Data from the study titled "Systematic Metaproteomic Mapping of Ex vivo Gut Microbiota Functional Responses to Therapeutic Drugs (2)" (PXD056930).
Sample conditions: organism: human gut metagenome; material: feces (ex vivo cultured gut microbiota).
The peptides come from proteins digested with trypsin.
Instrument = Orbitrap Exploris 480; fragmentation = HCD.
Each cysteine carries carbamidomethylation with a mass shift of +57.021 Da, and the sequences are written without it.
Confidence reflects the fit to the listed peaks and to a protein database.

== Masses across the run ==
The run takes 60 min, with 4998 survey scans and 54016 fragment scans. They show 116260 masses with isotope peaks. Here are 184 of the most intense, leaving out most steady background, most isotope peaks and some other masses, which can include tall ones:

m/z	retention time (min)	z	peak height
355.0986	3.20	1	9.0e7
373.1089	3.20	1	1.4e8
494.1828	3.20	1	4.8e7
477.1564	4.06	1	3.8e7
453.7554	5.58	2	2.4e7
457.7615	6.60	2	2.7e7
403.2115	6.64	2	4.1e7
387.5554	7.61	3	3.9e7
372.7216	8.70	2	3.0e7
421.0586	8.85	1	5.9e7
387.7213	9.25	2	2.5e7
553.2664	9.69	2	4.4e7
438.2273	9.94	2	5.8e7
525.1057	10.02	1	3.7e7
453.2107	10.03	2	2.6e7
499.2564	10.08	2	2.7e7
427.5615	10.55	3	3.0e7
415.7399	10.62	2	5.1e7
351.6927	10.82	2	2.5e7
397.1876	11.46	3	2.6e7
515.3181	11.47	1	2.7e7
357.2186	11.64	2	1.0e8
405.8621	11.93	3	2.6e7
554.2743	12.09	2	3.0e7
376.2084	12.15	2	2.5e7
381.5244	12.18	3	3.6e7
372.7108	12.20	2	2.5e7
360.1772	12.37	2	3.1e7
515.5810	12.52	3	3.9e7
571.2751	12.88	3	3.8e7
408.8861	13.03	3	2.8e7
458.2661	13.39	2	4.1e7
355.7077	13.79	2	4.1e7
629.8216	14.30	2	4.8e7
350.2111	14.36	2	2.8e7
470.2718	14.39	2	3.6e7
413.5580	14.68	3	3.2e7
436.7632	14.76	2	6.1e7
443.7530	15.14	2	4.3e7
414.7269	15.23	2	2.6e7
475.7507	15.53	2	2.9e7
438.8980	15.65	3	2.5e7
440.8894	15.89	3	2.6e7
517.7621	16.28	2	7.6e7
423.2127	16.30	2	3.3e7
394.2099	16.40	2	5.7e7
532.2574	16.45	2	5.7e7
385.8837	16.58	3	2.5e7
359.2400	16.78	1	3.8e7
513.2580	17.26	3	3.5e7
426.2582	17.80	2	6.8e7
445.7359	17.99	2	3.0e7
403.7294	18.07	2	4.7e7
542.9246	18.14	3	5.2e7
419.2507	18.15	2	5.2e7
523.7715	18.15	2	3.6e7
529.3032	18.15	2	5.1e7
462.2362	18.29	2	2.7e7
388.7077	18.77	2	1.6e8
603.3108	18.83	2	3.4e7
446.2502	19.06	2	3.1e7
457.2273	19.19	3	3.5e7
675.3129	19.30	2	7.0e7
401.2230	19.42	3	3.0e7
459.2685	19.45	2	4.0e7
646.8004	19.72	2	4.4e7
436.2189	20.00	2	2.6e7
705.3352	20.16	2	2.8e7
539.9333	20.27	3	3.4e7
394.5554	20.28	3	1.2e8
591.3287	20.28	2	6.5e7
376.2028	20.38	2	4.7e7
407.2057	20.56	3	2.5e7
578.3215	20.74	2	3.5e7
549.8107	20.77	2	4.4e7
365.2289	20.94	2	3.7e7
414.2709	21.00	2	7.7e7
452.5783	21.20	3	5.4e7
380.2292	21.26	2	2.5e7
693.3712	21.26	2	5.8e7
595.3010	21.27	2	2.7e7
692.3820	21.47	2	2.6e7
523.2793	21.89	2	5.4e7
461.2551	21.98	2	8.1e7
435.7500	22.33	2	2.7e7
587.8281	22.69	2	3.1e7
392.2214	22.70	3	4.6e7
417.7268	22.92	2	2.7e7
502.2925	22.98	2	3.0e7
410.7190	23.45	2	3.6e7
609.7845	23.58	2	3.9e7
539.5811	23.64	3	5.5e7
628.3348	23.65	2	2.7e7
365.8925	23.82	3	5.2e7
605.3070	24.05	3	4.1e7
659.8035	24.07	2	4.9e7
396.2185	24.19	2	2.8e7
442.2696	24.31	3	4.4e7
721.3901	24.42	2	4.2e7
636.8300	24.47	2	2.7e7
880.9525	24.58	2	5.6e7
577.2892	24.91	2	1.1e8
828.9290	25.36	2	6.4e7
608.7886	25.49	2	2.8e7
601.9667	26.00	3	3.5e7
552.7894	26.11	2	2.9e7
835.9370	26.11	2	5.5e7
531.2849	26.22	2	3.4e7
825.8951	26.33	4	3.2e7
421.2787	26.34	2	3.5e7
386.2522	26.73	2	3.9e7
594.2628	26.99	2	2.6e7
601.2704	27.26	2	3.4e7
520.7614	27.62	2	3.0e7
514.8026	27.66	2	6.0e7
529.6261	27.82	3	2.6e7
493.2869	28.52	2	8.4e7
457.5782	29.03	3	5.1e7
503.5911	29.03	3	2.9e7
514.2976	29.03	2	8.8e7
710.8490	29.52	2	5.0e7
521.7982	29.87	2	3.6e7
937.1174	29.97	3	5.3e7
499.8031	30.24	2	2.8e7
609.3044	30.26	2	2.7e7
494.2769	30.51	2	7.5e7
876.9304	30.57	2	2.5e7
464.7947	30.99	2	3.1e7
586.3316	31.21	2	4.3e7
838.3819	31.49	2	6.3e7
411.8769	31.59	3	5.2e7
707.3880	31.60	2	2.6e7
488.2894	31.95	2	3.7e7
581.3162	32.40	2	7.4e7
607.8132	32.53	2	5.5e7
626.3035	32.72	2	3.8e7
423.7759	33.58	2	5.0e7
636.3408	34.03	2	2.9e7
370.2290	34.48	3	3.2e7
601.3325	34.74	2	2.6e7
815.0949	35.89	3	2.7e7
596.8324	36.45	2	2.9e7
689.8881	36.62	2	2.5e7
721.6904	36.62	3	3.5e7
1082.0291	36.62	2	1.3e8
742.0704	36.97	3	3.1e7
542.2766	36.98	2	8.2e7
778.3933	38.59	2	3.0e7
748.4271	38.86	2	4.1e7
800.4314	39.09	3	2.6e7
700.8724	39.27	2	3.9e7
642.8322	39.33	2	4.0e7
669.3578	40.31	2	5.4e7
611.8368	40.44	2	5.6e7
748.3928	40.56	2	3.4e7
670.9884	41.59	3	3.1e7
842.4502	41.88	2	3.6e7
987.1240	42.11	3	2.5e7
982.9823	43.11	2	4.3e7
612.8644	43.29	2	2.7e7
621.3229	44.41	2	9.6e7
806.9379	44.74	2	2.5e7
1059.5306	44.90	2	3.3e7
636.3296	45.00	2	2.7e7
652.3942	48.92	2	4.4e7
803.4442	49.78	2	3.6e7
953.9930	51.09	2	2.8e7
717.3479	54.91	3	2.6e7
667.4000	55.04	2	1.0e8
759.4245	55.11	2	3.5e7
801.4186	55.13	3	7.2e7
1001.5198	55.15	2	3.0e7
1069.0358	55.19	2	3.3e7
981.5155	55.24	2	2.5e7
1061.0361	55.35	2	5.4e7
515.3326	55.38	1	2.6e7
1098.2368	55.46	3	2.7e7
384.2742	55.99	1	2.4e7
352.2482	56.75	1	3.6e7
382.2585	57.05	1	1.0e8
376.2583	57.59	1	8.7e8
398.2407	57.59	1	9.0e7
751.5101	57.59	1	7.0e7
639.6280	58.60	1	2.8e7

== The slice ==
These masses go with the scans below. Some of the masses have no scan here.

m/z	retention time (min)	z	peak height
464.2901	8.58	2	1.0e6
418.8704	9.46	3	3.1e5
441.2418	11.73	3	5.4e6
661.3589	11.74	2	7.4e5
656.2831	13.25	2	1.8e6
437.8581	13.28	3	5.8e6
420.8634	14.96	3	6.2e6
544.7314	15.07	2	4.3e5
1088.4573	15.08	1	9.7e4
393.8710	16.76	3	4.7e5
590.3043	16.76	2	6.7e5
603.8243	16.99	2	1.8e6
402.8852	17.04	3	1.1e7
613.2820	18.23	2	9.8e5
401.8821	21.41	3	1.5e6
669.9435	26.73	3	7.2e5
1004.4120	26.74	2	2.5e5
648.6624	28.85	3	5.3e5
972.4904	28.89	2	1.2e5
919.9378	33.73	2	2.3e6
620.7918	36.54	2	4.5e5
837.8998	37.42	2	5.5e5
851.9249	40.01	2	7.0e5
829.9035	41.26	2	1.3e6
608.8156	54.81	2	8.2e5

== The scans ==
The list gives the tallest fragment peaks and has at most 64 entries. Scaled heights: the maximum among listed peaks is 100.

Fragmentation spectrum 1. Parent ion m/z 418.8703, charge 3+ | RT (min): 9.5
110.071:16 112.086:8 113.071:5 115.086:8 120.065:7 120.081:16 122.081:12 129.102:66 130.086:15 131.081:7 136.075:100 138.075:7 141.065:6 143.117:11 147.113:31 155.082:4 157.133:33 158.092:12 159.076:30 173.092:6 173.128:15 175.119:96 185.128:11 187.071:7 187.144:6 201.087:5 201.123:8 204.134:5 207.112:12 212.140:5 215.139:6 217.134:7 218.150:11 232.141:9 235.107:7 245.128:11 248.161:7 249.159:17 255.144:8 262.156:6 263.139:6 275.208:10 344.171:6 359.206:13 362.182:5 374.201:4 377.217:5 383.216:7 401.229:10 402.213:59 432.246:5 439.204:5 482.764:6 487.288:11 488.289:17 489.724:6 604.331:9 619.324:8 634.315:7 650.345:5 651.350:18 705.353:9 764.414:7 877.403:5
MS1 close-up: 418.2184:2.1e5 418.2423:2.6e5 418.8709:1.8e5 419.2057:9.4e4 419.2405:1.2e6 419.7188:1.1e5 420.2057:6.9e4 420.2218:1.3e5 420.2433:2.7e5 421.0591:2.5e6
Best hit: YITGDASDREK
Confidence in the match: 0.99
Peak labels:
| m/z | ion |
|---|---|
| 147.113 | y1+ |
| 634.315 | y5+ |
| 705.353 | y6+ |
| 877.403 | y8+ |
| 439.204 | y8++ |
| 489.724 | y9++ |
| 129.102 | y1-H2O+ |
| 130.086 | y1-NH3+ |
| 344.171 | y6-H2O++ |
| 249.159 | a2+ |
| 112.086 | R-NH3 immonium |
| 136.075 | Y immonium |

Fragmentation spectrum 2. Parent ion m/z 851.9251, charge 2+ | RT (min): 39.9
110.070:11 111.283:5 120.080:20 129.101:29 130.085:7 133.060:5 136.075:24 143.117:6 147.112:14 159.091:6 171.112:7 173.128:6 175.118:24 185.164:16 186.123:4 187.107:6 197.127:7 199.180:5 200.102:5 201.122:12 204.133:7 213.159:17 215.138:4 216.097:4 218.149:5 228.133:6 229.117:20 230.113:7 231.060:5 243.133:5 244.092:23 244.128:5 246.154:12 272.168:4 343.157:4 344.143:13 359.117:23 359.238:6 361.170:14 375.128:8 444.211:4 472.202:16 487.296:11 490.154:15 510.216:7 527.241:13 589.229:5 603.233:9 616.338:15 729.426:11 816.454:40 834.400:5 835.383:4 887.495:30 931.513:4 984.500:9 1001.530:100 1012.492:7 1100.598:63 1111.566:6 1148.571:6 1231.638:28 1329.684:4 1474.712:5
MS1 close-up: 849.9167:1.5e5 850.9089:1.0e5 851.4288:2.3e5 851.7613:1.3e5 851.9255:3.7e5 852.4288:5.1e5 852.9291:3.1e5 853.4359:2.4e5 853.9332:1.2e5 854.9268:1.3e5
Best hit: IDDQMVNASIEQIAR
Confidence in the match: 0.99
Peak labels:
| m/z | ion |
|---|---|
| 175.118 | y1+ |
| 246.154 | y2+ |
| 359.238 | y3+ |
| 487.296 | y4+ |
| 616.338 | y5+ |
| 729.426 | y6+ |
| 816.454 | y7+ |
| 887.495 | y8+ |
| 1001.530 | y9+ |
| 1100.598 | y10+ |
| 1231.638 | y11+ |
| 1474.712 | y13+ |
| 229.117 | b2+ |
| 344.143 | b3+ |
| 472.202 | b4+ |
| 984.500 | y9-NH3+ |
| 201.122 | a2+ |
| 215.138 | int IE-CO |
| 216.097 | int DQ-CO |
| 231.060 | int DD |
| 243.133 | int IE |
| 244.092 | int DQ |
| 359.117 | int DDQ |
| 375.128 | int DQM |
| 490.154 | int DDQM |

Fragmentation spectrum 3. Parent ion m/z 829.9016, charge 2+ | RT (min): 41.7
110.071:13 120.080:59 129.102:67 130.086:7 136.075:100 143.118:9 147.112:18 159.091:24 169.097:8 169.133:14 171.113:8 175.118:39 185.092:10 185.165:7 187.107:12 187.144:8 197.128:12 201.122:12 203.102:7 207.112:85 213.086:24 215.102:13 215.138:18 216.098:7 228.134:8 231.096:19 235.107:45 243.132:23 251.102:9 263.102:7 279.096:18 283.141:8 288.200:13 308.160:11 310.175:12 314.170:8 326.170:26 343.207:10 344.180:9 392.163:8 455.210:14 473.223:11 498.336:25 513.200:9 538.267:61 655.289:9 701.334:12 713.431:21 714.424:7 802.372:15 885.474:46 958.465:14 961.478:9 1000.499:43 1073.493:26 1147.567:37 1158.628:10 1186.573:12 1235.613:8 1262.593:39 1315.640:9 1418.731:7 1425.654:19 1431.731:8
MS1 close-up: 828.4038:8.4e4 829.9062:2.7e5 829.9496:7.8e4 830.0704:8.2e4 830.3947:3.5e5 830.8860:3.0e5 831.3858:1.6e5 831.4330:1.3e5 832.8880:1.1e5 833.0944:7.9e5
Best hit: ETIEIDGVTYPMYK
Confidence in the match: 0.99
Peak labels:
| m/z | ion |
|---|---|
| 147.112 | y1+ |
| 310.175 | y2+ |
| 538.267 | y4+ |
| 802.372 | y6+ |
| 1073.493 | y9+ |
| 1186.573 | y10+ |
| 231.096 | b2+ |
| 344.180 | b3+ |
| 473.223 | b4+ |
| 701.334 | b6+ |
| 958.465 | b9+ |
| 129.102 | y1-H2O+ |
| 130.086 | y1-NH3+ |
| 213.086 | b2-H2O+ |
| 326.170 | b3-H2O+ |
| 455.210 | b4-H2O+ |
| 203.102 | a2+ |
| 392.163 | int YPM |
| 136.075 | Y immonium |

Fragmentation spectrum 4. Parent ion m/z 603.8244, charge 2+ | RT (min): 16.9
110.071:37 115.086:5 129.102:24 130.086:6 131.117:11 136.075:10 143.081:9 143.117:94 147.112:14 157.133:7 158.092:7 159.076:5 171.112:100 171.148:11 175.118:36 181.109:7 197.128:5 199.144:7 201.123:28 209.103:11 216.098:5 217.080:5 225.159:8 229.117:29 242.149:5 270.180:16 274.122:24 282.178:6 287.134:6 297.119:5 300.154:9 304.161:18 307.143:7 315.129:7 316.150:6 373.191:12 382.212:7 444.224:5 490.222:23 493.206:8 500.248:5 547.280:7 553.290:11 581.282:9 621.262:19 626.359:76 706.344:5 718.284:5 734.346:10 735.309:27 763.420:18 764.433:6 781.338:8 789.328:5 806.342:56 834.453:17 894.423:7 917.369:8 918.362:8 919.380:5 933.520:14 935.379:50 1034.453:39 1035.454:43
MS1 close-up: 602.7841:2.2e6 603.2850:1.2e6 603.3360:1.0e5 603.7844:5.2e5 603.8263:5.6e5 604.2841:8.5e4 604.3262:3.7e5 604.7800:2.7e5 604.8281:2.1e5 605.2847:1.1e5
Best hit: LCVAHPSPAVR
Confidence in the match: 0.99
Peak labels:
| m/z | ion |
|---|---|
| 175.118 | y1+ |
| 626.359 | y6+ |
| 763.420 | y7+ |
| 382.212 | y7++ |
| 834.453 | y8+ |
| 933.520 | y9+ |
| 547.280 | y10++ |
| 274.122 | b2+ |
| 373.191 | b3+ |
| 444.224 | b4+ |
| 581.282 | b5+ |
| 158.092 | y1-NH3+ |
| 553.290 | a5+ |
| 110.071 | H immonium |

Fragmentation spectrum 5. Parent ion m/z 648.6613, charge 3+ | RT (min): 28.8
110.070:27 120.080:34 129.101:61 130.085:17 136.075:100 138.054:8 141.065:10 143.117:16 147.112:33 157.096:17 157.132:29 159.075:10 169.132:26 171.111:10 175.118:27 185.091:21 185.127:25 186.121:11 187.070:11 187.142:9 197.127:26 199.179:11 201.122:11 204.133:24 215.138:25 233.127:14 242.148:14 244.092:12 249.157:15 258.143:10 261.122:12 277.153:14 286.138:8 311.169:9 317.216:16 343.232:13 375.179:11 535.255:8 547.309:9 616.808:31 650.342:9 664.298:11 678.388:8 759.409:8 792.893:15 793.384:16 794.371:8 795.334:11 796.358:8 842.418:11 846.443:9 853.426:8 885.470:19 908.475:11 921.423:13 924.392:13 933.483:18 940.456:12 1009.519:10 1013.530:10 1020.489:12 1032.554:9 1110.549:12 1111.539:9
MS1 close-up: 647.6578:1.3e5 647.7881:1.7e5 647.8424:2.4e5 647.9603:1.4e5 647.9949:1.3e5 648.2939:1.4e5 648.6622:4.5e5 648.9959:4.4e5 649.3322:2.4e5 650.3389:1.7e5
Best hit: YPVTQGHEVSGEITELGK
Confidence in the match: 0.99
Peak labels:
| m/z | ion |
|---|---|
| 147.112 | y1+ |
| 204.133 | y2+ |
| 317.216 | y3+ |
| 547.309 | y5+ |
| 846.443 | y8+ |
| 933.483 | y9+ |
| 1032.554 | y10+ |
| 792.893 | y15++ |
| 842.418 | y16++ |
| 261.122 | b2+ |
| 129.101 | y1-H2O+ |
| 130.085 | y1-NH3+ |
| 186.121 | y2-H2O+ |
| 233.127 | a2+ |
| 110.070 | H immonium |
| 136.075 | Y immonium |

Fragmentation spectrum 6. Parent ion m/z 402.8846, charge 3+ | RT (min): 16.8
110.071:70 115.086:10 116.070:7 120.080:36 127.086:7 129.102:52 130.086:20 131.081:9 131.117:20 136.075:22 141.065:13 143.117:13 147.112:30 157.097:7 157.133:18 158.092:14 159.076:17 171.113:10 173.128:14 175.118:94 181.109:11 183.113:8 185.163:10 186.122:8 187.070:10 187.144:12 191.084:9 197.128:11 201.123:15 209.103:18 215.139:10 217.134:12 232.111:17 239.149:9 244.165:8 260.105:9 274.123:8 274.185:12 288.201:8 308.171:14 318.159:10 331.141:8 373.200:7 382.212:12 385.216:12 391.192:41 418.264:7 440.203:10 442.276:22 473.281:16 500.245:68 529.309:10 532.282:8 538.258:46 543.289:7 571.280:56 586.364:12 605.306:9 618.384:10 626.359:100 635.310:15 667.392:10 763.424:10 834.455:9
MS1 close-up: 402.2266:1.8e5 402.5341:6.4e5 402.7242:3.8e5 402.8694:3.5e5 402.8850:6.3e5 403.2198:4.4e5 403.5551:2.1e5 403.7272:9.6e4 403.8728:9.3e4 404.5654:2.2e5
The same neutral mass as scan 4, at another charge and at about the same time. Recurring here: scan 4's b2+, y1+, y6+, y7+, y7++ and y8+.
Best hit: LCVAHPSPAVR
Confidence in the match: 0.99
Peak labels:
| m/z | ion |
|---|---|
| 175.118 | y1+ |
| 274.185 | y2+ |
| 442.276 | y4+ |
| 529.309 | y5+ |
| 626.359 | y6+ |
| 763.424 | y7+ |
| 382.212 | y7++ |
| 834.455 | y8+ |
| 274.123 | b2+ |
| 158.092 | y1-NH3+ |
| 308.171 | int VAH |
| 331.141 | int CVA |
| 110.071 | H immonium |
Another precursor seems to contribute: VREDAPFSER, 3+, precursor 402.54. Ions: b3+ 385.216, y3+ 391.192, b4+ 500.245, y4+ 538.258, b5+ 571.280, y5+ 635.310

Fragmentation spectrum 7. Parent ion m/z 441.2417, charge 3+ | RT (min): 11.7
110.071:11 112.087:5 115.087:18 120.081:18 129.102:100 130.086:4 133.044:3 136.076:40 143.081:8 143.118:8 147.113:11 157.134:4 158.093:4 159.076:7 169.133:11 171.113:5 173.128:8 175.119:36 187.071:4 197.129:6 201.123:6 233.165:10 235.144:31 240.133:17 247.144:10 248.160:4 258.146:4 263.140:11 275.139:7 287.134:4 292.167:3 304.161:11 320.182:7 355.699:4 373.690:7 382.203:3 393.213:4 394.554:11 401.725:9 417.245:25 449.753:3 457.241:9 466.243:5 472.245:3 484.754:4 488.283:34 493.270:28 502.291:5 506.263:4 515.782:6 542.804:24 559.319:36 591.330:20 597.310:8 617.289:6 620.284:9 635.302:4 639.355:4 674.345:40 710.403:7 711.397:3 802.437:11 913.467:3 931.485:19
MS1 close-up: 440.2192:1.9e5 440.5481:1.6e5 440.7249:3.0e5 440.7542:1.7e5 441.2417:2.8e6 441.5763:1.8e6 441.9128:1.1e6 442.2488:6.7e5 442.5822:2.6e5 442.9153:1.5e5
Best hit: KYVEKDAALER
Confidence in the match: 0.99
Peak labels:
| m/z | ion |
|---|---|
| 175.119 | y1+ |
| 304.161 | y2+ |
| 417.245 | y3+ |
| 488.283 | y4+ |
| 559.319 | y5+ |
| 674.345 | y6+ |
| 802.437 | y7+ |
| 401.725 | y7++ |
| 931.485 | y8+ |
| 466.243 | y8++ |
| 515.782 | y9++ |
| 597.310 | y10++ |
| 292.167 | b2+ |
| 382.203 | b6++ |
| 158.093 | y1-NH3+ |
| 287.134 | y2-NH3+ |
| 393.213 | y7-NH3++ |
| 913.467 | y8-H2O+ |
| 457.241 | y8-H2O++ |
| 275.139 | b2-NH3+ |
| 373.690 | b6-NH3++ |
| 115.087 | int AA-CO |
| 143.081 | int AA |
| 159.076 | int DA-CO |
| 187.071 | int DA |
| 235.144 | int YV-CO |
| 240.133 | int EK-H2O |
| 258.146 | int EK |
| 263.140 | int YV |
| 112.087 | R-NH3 immonium |
| 136.076 | Y immonium |

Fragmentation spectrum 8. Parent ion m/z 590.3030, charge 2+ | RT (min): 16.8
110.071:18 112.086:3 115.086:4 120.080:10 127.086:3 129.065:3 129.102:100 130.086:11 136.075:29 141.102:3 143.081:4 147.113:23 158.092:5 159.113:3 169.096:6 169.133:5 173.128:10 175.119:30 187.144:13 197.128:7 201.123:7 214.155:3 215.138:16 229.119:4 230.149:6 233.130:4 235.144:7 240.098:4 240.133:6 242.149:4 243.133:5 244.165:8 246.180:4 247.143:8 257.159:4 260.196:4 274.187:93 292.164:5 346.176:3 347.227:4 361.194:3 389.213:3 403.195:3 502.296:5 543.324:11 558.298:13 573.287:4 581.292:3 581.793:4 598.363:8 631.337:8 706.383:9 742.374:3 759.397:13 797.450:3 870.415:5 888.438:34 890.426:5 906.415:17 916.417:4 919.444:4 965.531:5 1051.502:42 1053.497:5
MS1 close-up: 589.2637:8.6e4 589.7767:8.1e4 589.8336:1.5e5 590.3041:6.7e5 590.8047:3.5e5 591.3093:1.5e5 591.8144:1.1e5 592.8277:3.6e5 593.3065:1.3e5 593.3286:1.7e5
Best hit: KYEQEIDVR
Confidence in the match: 0.99
Peak labels:
| m/z | ion |
|---|---|
| 175.119 | y1+ |
| 274.187 | y2+ |
| 389.213 | y3+ |
| 502.296 | y4+ |
| 631.337 | y5+ |
| 759.397 | y6+ |
| 888.438 | y7+ |
| 1051.502 | y8+ |
| 292.164 | b2+ |
| 906.415 | b7+ |
| 158.092 | y1-NH3+ |
| 257.159 | y2-NH3+ |
| 742.374 | y6-NH3+ |
| 403.195 | b3-H2O+ |
| 581.292 | p-H2O++ |
| 581.793 | p-NH3++ |
| 201.123 | int ID-CO |
| 215.138 | int EI-CO |
| 229.119 | int ID |
| 243.133 | int EI |
| 112.086 | R-NH3 immonium |
| 136.075 | Y immonium |

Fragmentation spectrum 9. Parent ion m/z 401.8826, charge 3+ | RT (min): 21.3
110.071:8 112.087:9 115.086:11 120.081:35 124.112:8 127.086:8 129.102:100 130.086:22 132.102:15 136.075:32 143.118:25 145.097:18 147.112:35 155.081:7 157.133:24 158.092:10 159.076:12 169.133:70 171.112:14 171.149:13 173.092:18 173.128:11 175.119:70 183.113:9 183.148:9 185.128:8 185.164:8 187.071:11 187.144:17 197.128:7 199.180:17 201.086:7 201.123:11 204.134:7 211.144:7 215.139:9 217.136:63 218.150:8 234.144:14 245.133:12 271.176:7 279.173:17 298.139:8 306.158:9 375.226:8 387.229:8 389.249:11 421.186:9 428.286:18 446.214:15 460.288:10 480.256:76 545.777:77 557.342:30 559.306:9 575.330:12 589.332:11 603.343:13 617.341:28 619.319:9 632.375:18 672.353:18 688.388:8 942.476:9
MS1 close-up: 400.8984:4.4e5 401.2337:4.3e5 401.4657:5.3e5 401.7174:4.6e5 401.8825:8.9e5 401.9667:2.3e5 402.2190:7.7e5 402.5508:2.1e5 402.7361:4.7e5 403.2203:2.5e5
Best hit: IMGERPMTIR
Confidence in the match: 0.99
Peak labels:
| m/z | ion |
|---|---|
| 175.119 | y1+ |
| 389.249 | y3+ |
| 617.341 | y5+ |
| 387.229 | y6++ |
| 480.256 | y8++ |
| 545.777 | y9++ |
| 245.133 | b2+ |
| 158.092 | y1-NH3+ |
| 271.176 | y2-NH3+ |
| 942.476 | y8-NH3+ |
| 217.136 | a2+ |
| 112.087 | R-NH3 immonium |

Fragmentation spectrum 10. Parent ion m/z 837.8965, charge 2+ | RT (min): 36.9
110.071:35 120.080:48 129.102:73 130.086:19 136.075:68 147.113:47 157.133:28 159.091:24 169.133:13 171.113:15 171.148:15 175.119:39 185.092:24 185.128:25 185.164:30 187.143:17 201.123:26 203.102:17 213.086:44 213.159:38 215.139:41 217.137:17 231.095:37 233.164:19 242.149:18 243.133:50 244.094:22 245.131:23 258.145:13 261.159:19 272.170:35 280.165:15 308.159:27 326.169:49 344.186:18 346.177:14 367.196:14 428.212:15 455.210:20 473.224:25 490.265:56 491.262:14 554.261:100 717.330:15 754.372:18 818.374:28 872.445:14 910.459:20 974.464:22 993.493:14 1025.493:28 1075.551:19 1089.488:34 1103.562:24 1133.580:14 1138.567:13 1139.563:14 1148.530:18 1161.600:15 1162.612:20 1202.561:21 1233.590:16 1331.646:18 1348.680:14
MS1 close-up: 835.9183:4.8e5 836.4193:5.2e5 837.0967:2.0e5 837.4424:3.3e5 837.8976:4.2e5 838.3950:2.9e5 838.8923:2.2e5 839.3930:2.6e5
Compared with scan 3, this peptide measures about 15.99 Da heavier. Shared peaks include that scan's b2+, b3+, b4+ and y1+. Moved by the same mass: scan 3's y4+ to 554.261, y6+ to 818.374, y9+ to 1089.488, y10+ to 1202.561.
Best hit: ETIEIDGVTYPM(ox)YK
Confidence in the match: 0.99
Peak labels:
| m/z | ion |
|---|---|
| 147.113 | y1+ |
| 554.261 | y4+ |
| 717.330 | y5+ |
| 818.374 | y6+ |
| 974.464 | y8+ |
| 1089.488 | y9+ |
| 1202.561 | y10+ |
| 231.095 | b2+ |
| 344.186 | b3+ |
| 473.224 | b4+ |
| 129.102 | y1-H2O+ |
| 130.086 | y1-NH3+ |
| 490.265 | y4-CH4SO+ |
| 754.372 | y6-CH4SO+ |
| 1025.493 | y9-CH4SO+ |
| 213.086 | b2-H2O+ |
| 326.169 | b3-H2O+ |
| 455.210 | b4-H2O+ |
| 203.102 | a2+ |
| 258.145 | int GVT |
| 136.075 | Y immonium |

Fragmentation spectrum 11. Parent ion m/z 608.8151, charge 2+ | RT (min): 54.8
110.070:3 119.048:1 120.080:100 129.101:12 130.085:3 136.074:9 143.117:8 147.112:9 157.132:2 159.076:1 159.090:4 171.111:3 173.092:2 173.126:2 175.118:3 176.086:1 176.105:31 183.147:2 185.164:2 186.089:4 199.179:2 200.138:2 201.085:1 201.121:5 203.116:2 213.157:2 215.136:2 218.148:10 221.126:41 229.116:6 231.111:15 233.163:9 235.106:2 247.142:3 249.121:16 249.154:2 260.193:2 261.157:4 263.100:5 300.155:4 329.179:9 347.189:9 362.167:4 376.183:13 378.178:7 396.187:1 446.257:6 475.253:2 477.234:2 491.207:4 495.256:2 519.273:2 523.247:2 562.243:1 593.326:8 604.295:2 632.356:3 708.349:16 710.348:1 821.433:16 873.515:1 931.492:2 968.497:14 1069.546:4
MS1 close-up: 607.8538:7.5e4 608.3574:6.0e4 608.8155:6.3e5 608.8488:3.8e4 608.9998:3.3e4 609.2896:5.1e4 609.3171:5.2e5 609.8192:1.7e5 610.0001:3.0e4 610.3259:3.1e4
Best hit: FTFLDFVEAK
Confidence in the match: 0.99
Peak labels:
| m/z | ion |
|---|---|
| 147.112 | y1+ |
| 218.148 | y2+ |
| 347.189 | y3+ |
| 446.257 | y4+ |
| 593.326 | y5+ |
| 708.349 | y6+ |
| 821.433 | y7+ |
| 968.497 | y8+ |
| 1069.546 | y9+ |
| 249.121 | b2+ |
| 396.187 | b3+ |
| 129.101 | y1-H2O+ |
| 130.085 | y1-NH3+ |
| 200.138 | y2-H2O+ |
| 201.121 | y2-NH3+ |
| 329.179 | y3-H2O+ |
| 231.111 | b2-H2O+ |
| 378.178 | b3-H2O+ |
| 221.126 | a2+ |
| 173.092 | int EA-CO |
| 201.085 | int EA |
| 229.116 | int LD |
| 233.163 | int FL-CO |
| 235.106 | int DF-CO |
| 247.142 | int FV |
| 261.157 | int FL |
| 263.100 | int DF |
| 300.155 | int VEA |
| 362.167 | int DFV |
| 376.183 | int FLD |
| 475.253 | int LDFV |
| 491.207 | int DFVE |
| 523.247 | int FLDF |
| 120.080 | F immonium |

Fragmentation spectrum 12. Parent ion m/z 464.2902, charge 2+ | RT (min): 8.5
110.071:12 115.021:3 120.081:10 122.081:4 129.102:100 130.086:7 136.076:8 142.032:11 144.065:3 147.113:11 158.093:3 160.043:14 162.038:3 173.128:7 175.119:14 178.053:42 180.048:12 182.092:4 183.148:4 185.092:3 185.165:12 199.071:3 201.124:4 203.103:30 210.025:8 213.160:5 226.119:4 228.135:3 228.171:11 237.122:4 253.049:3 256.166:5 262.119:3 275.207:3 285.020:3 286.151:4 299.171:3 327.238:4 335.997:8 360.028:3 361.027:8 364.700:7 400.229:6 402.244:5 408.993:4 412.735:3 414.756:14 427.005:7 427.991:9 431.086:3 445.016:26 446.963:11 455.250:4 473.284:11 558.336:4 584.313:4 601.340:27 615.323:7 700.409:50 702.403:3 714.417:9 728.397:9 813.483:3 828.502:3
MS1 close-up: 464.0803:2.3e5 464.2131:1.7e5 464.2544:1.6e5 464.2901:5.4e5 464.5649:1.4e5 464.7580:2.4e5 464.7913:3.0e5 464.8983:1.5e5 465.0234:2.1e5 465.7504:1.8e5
Best hit: VKVQAVQR
Confidence in the match: 0.95
Peak labels:
| m/z | ion |
|---|---|
| 175.119 | y1+ |
| 402.244 | y3+ |
| 473.284 | y4+ |
| 601.340 | y5+ |
| 700.409 | y6+ |
| 828.502 | y7+ |
| 414.756 | y7++ |
| 228.171 | b2+ |
| 327.238 | b3+ |
| 158.093 | y1-NH3+ |
| 286.151 | y2-NH3+ |
| 584.313 | y5-NH3+ |
| 299.171 | int VQA |

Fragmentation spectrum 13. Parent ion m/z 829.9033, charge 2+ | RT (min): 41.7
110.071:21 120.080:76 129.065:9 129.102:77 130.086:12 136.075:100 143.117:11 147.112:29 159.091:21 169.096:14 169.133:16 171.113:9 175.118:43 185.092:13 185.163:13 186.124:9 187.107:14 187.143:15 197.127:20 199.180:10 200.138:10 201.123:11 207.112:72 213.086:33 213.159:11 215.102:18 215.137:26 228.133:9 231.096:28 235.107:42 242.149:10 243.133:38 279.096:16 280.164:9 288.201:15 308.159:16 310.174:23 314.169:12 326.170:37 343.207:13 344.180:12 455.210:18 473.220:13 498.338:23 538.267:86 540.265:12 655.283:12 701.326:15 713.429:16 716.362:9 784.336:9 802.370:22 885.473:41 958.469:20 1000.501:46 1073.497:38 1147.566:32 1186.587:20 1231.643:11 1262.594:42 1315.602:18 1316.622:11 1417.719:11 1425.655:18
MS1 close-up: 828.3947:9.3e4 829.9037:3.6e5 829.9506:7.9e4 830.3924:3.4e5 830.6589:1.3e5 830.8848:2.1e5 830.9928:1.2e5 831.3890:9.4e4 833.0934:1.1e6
Same precursor as scan 3 and at about the same time. Shared peaks include scan 3's b6+, b9+, y1+, y2+, y4+, y6+, y9+ and y10+.
Best hit: ETIEIDGVTYPMYK
Confidence in the match: 0.99
Peak labels:
| m/z | ion |
|---|---|
| 147.112 | y1+ |
| 310.174 | y2+ |
| 538.267 | y4+ |
| 802.370 | y6+ |
| 1073.497 | y9+ |
| 1186.587 | y10+ |
| 1315.602 | y11+ |
| 231.096 | b2+ |
| 344.180 | b3+ |
| 473.220 | b4+ |
| 701.326 | b6+ |
| 958.469 | b9+ |
| 129.102 | y1-H2O+ |
| 130.086 | y1-NH3+ |
| 213.086 | b2-H2O+ |
| 326.170 | b3-H2O+ |
| 455.210 | b4-H2O+ |
| 136.075 | Y immonium |

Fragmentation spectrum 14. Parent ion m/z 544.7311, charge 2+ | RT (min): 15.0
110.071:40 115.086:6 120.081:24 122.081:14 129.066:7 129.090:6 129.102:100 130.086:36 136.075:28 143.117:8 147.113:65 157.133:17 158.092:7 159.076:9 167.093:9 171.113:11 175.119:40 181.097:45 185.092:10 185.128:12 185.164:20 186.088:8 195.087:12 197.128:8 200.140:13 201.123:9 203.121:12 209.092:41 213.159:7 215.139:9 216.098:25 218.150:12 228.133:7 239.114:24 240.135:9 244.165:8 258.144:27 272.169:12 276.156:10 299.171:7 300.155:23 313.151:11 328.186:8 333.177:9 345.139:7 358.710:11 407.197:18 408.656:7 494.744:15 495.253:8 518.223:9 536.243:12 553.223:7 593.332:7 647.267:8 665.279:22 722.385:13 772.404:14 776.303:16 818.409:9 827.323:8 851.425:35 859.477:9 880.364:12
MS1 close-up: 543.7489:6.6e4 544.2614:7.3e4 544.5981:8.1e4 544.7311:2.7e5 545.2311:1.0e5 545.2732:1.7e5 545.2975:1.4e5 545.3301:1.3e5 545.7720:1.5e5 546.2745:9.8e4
Best hit: (pyro)-QPSQEEMEK
Confidence in the match: 0.99
Peak labels:
| m/z | ion |
|---|---|
| 147.113 | y1+ |
| 276.156 | y2+ |
| 407.197 | y3+ |
| 536.243 | y4+ |
| 665.279 | y5+ |
| 880.364 | y7+ |
| 209.092 | b2+ |
| 553.223 | b5+ |
| 129.102 | y1-H2O+ |
| 130.086 | y1-NH3+ |
| 258.144 | y2-H2O+ |
| 518.223 | y4-H2O+ |
| 647.267 | y5-H2O+ |
| 776.303 | y6-NH3+ |
| 181.097 | a2+ |
| 313.151 | int PSQ |
| 345.139 | int SQE |

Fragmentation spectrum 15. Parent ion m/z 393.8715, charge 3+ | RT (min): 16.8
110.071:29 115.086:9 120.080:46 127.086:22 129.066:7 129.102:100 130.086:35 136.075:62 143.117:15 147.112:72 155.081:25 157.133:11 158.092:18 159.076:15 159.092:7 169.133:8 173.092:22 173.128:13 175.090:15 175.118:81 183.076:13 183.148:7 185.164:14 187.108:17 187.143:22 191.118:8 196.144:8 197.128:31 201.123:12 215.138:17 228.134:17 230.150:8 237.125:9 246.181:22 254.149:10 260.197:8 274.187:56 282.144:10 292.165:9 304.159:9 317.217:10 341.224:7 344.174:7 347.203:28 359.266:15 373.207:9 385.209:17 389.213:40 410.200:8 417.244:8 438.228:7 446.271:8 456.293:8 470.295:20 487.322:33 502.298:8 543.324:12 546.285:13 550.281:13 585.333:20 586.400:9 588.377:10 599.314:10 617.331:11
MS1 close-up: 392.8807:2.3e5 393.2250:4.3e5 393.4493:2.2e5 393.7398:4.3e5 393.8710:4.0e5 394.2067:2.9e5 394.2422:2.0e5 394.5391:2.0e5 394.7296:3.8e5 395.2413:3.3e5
The same neutral mass as scan 8, at another charge and at about the same time. Shared peaks include scan 8's b2+, y1+, y2+, y3+ and y4+.
Best hit: KYEQEIDVR
Confidence in the match: 0.99
Peak labels:
| m/z | ion |
|---|---|
| 175.118 | y1+ |
| 274.187 | y2+ |
| 389.213 | y3+ |
| 502.298 | y4+ |
| 292.165 | b2+ |
| 158.092 | y1-NH3+ |
| 136.075 | Y immonium |

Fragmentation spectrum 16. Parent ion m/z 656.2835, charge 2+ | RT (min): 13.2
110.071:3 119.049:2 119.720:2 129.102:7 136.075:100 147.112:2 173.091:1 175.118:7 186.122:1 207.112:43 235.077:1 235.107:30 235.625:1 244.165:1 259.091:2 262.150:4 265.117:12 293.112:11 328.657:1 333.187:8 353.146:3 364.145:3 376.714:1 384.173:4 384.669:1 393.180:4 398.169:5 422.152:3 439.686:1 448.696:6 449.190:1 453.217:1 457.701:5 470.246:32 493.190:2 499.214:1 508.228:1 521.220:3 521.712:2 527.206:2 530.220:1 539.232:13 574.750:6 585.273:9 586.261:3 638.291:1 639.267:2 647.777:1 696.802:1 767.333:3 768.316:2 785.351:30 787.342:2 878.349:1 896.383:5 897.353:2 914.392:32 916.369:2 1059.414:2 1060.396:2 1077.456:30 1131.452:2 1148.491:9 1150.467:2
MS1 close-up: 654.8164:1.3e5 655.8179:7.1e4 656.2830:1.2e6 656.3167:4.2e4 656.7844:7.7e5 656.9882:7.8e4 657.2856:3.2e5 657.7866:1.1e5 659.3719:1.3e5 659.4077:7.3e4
Best hit: YAYEEADHASR
Confidence in the match: 0.99
Peak labels:
| m/z | ion |
|---|---|
| 175.118 | y1+ |
| 262.150 | y2+ |
| 333.187 | y3+ |
| 470.246 | y4+ |
| 585.273 | y5+ |
| 328.657 | y6++ |
| 785.351 | y7+ |
| 393.180 | y7++ |
| 914.392 | y8+ |
| 457.701 | y8++ |
| 1077.456 | y9+ |
| 539.232 | y9++ |
| 1148.491 | y10+ |
| 574.750 | y10++ |
| 235.107 | b2+ |
| 398.169 | b3+ |
| 453.217 | y4-NH3+ |
| 767.333 | y7-H2O+ |
| 384.173 | y7-H2O++ |
| 384.669 | y7-NH3++ |
| 896.383 | y8-H2O+ |
| 448.696 | y8-H2O++ |
| 449.190 | y8-NH3++ |
| 207.112 | a2+ |
| 259.091 | int EE |
| 265.117 | int YE-CO |
| 293.112 | int YE |
| 422.152 | int YEE |
| 493.190 | int AYEE |
| 110.071 | H immonium |
| 136.075 | Y immonium |

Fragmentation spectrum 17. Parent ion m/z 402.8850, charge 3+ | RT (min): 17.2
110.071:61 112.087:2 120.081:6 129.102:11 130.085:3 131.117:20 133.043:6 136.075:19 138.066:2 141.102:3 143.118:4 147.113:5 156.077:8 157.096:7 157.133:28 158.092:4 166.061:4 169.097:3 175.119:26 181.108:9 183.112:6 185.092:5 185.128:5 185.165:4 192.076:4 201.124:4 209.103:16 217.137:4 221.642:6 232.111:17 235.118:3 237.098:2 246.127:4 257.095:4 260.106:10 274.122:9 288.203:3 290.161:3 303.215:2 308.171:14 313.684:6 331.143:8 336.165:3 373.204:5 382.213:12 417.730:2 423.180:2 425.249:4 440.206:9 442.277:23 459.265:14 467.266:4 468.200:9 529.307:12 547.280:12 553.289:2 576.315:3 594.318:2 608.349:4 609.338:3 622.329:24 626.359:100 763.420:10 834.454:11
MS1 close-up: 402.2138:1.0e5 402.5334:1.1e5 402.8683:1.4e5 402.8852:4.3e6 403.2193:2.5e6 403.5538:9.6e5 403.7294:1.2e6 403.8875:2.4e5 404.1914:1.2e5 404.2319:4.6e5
Same neutral mass as scan 4, in a different charge state and at about the same time. Recurring here: scan 4's b2+, y1+, y6+, y7+, y7++, y8+ and y10++.
Best hit: LCVAHPSPAVR
Confidence in the match: 0.99
Peak labels:
| m/z | ion |
|---|---|
| 175.119 | y1+ |
| 442.277 | y4+ |
| 221.642 | y4++ |
| 529.307 | y5+ |
| 626.359 | y6+ |
| 313.684 | y6++ |
| 763.420 | y7+ |
| 382.213 | y7++ |
| 834.454 | y8+ |
| 417.730 | y8++ |
| 467.266 | y9++ |
| 547.280 | y10++ |
| 274.122 | b2+ |
| 158.092 | y1-NH3+ |
| 425.249 | y4-NH3+ |
| 608.349 | y6-H2O+ |
| 609.338 | y6-NH3+ |
| 373.204 | y7-H2O++ |
| 246.127 | a2+ |
| 141.102 | int PA-CO |
| 157.096 | int PS-CO |
| 169.097 | int PA |
| 181.108 | int AH-CO |
| 185.092 | int PS |
| 209.103 | int AH |
| 232.111 | int CV-CO |
| 235.118 | int HP |
| 260.106 | int CV |
| 308.171 | int VAH |
| 331.143 | int CVA |
| 468.200 | int CVAH |
| 110.071 | H immonium |
| 112.087 | R-NH3 immonium |
| 133.043 | C(cam) immonium |

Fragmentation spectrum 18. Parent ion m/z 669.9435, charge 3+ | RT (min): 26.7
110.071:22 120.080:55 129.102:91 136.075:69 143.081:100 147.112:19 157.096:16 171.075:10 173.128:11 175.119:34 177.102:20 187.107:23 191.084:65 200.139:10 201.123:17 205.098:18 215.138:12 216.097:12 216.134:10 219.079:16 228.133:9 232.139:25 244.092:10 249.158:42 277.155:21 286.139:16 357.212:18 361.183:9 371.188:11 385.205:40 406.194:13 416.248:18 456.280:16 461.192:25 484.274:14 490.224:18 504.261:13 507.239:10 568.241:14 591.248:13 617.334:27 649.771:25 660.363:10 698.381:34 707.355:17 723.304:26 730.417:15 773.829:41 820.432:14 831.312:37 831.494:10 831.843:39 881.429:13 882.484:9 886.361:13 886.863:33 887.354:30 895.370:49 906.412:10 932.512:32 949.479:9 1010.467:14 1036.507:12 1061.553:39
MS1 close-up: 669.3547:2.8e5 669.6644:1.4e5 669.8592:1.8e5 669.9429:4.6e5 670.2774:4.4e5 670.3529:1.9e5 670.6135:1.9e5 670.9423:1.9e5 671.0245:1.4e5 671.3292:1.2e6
Best hit: SMQDTFYVDRCDEEGR
Confidence in the match: 0.99
Peak labels:
| m/z | ion |
|---|---|
| 175.119 | y1+ |
| 232.139 | y2+ |
| 361.183 | y3+ |
| 490.224 | y4+ |
| 461.192 | y7++ |
| 568.241 | y9++ |
| 649.771 | y10++ |
| 723.304 | y11++ |
| 773.829 | y12++ |
| 895.370 | y14++ |
| 219.079 | b2+ |
| 886.361 | y14-H2O++ |
| 886.863 | y14-NH3++ |
| 191.084 | a2+ |
| 120.080 | F immonium |
| 136.075 | Y immonium |

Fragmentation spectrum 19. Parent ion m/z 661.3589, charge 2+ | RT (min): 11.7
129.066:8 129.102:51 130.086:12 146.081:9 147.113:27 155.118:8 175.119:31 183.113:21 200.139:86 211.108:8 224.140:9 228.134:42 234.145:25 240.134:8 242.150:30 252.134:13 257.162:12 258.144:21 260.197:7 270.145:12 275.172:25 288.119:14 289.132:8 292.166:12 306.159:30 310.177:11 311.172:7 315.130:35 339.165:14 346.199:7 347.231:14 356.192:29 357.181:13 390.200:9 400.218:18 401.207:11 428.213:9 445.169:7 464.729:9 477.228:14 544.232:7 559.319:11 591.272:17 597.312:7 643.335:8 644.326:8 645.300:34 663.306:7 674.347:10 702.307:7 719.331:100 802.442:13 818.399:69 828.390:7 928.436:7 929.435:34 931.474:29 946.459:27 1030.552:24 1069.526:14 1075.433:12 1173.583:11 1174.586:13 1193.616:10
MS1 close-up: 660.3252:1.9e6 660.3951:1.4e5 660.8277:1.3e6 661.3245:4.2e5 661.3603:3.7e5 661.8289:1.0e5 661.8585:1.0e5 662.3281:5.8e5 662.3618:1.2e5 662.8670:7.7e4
Same neutral mass as scan 7, at another charge and at about the same time. Recurring here: that scan's b2+, y1+, y5+, y6+, y7+ and y10++.
Best hit: KYVEKDAALER
Confidence in the match: 0.90
Peak labels:
| m/z | ion |
|---|---|
| 175.119 | y1+ |
| 559.319 | y5+ |
| 674.347 | y6+ |
| 802.442 | y7+ |
| 1030.552 | y9+ |
| 1193.616 | y10+ |
| 597.312 | y10++ |
| 292.166 | b2+ |
| 400.218 | y3-NH3+ |

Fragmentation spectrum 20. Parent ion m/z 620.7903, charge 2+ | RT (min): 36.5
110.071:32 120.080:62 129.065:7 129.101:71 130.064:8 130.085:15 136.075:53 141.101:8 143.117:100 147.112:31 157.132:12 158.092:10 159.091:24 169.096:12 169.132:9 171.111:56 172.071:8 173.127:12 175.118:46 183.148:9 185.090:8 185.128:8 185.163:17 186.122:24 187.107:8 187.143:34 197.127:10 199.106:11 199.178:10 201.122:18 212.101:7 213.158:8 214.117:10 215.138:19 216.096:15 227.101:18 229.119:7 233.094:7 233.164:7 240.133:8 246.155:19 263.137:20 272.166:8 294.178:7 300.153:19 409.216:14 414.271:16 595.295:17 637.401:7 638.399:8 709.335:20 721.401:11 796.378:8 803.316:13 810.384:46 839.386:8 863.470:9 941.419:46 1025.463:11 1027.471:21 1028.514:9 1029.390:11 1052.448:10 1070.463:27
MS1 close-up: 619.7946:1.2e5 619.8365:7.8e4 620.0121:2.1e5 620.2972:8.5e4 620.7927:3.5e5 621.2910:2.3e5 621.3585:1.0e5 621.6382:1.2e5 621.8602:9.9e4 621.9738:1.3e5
Best hit: GLEMTNWYAR
Confidence in the match: 0.99
Peak labels:
| m/z | ion |
|---|---|
| 175.118 | y1+ |
| 246.155 | y2+ |
| 409.216 | y3+ |
| 595.295 | y4+ |
| 709.335 | y5+ |
| 810.384 | y6+ |
| 941.419 | y7+ |
| 1070.463 | y8+ |
| 171.111 | b2+ |
| 300.153 | b3+ |
| 158.092 | y1-NH3+ |
| 1052.448 | y8-H2O+ |
| 143.117 | a2+ |
| 216.096 | int TN |
| 233.094 | int MT |
| 136.075 | Y immonium |
| 159.091 | W immonium |

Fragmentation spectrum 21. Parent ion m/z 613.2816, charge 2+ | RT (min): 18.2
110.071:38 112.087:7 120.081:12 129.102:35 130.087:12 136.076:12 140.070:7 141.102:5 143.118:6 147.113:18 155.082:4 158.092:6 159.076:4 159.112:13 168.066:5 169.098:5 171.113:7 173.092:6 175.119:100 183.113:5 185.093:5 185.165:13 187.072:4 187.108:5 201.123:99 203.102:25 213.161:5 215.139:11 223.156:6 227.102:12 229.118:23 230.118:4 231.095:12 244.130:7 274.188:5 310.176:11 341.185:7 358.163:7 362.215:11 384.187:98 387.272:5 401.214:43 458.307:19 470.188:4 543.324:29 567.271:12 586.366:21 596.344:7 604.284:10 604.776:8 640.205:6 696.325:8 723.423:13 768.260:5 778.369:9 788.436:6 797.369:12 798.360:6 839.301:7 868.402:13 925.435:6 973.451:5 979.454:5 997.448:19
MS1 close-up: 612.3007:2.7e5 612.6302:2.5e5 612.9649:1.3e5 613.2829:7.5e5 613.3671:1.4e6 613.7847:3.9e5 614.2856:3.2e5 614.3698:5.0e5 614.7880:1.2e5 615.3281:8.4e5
Best hit: DIEATEGAEYK
Confidence in the match: 0.99
Peak labels:
| m/z | ion |
|---|---|
| 147.113 | y1+ |
| 310.176 | y2+ |
| 567.271 | y5+ |
| 696.325 | y6+ |
| 797.369 | y7+ |
| 868.402 | y8+ |
| 997.448 | y9+ |
| 229.118 | b2+ |
| 358.163 | b3+ |
| 129.102 | y1-H2O+ |
| 130.087 | y1-NH3+ |
| 201.123 | a2+ |
| 604.284 | p-H2O++ |
| 604.776 | p-NH3++ |
| 136.076 | Y immonium |

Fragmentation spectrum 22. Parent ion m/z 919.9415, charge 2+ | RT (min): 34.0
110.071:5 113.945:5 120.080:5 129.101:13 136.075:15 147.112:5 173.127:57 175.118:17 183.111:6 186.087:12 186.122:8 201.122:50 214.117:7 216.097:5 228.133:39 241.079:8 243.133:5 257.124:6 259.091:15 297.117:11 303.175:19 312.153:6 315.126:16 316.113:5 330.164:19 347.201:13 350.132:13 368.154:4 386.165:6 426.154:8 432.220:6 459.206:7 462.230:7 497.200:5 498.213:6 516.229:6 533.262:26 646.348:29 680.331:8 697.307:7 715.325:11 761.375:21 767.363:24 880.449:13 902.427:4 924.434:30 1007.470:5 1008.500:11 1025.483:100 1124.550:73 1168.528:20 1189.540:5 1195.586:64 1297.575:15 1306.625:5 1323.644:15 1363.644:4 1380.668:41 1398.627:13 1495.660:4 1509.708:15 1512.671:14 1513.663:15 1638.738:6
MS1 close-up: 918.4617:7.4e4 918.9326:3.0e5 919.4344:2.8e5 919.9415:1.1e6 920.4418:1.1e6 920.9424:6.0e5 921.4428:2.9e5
Best hit: SLEEGQAVTYDLTEGAR
Confidence in the match: 0.99
Peak labels:
| m/z | ion |
|---|---|
| 175.118 | y1+ |
| 303.175 | y3+ |
| 432.220 | y4+ |
| 533.262 | y5+ |
| 646.348 | y6+ |
| 761.375 | y7+ |
| 924.434 | y8+ |
| 1025.483 | y9+ |
| 1124.550 | y10+ |
| 1195.586 | y11+ |
| 1323.644 | y12+ |
| 1380.668 | y13+ |
| 1509.708 | y14+ |
| 1638.738 | y15+ |
| 201.122 | b2+ |
| 330.164 | b3+ |
| 459.206 | b4+ |
| 516.229 | b5+ |
| 715.325 | b7+ |
| 1007.470 | y9-H2O+ |
| 1363.644 | y13-NH3+ |
| 183.111 | b2-H2O+ |
| 312.153 | b3-H2O+ |
| 498.213 | b5-H2O+ |
| 697.307 | b7-H2O+ |
| 173.127 | a2+ |
| 186.087 | int GQ |
| 241.079 | int EE-H2O |
| 243.133 | int LE |
| 257.124 | int GQA |
| 259.091 | int EE |
| 297.117 | int EGQ-H2O |
| 315.126 | int EGQ |
| 316.113 | int EEG |
| 386.165 | int EGQA |
| 136.075 | Y immonium |
Another precursor seems to contribute: INVNTECQLSFADATR, 2+, precursor 919.94. Ions: b2+ 228.133, y3+ 347.201, y4+ 462.230, y6+ 680.331, y7+ 767.363, y8+ 880.449, y9+ 1008.500, y10+ 1168.528, y11+ 1297.575, y12+ 1398.627, y13+ 1512.671

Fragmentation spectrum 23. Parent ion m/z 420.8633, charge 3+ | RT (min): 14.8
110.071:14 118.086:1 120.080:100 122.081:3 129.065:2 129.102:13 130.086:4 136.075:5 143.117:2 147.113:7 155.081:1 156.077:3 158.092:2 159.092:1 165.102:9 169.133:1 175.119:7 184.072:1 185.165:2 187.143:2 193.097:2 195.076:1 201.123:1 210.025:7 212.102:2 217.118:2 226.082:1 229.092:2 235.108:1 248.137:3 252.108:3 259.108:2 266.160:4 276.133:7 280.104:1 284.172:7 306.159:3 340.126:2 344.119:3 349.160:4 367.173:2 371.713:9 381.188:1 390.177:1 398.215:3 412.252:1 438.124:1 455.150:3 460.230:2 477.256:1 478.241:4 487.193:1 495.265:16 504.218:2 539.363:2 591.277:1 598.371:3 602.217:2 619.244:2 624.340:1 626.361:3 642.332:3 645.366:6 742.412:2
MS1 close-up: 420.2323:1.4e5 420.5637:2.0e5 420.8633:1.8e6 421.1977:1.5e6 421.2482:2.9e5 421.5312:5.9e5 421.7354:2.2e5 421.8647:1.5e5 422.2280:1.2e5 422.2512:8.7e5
Best hit: not identified

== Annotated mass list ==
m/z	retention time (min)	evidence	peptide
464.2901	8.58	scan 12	VKVQAVQR
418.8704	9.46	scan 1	YITGDASDREK
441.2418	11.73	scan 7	KYVEKDAALER
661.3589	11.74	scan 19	KYVEKDAALER
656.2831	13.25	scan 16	YAYEEADHASR
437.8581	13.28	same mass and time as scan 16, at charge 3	YAYEEADHASR
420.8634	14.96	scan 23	unassigned
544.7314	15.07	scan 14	(pyro)-QPSQEEMEK
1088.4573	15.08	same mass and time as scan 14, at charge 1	(pyro)-QPSQEEMEK
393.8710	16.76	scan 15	KYEQEIDVR
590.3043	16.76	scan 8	KYEQEIDVR
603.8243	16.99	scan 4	LCVAHPSPAVR
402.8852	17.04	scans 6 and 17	LCVAHPSPAVR
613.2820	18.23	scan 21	DIEATEGAEYK
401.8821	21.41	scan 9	IMGERPMTIR
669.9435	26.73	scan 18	SMQDTFYVDRCDEEGR
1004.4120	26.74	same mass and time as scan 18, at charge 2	SMQDTFYVDRCDEEGR
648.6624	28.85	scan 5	YPVTQGHEVSGEITELGK
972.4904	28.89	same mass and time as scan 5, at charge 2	YPVTQGHEVSGEITELGK
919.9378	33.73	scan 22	SLEEGQAVTYDLTEGAR
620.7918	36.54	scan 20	GLEMTNWYAR
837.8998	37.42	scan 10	ETIEIDGVTYPM(ox)YK
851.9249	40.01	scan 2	IDDQMVNASIEQIAR
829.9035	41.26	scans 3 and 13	ETIEIDGVTYPMYK
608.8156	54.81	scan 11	FTFLDFVEAK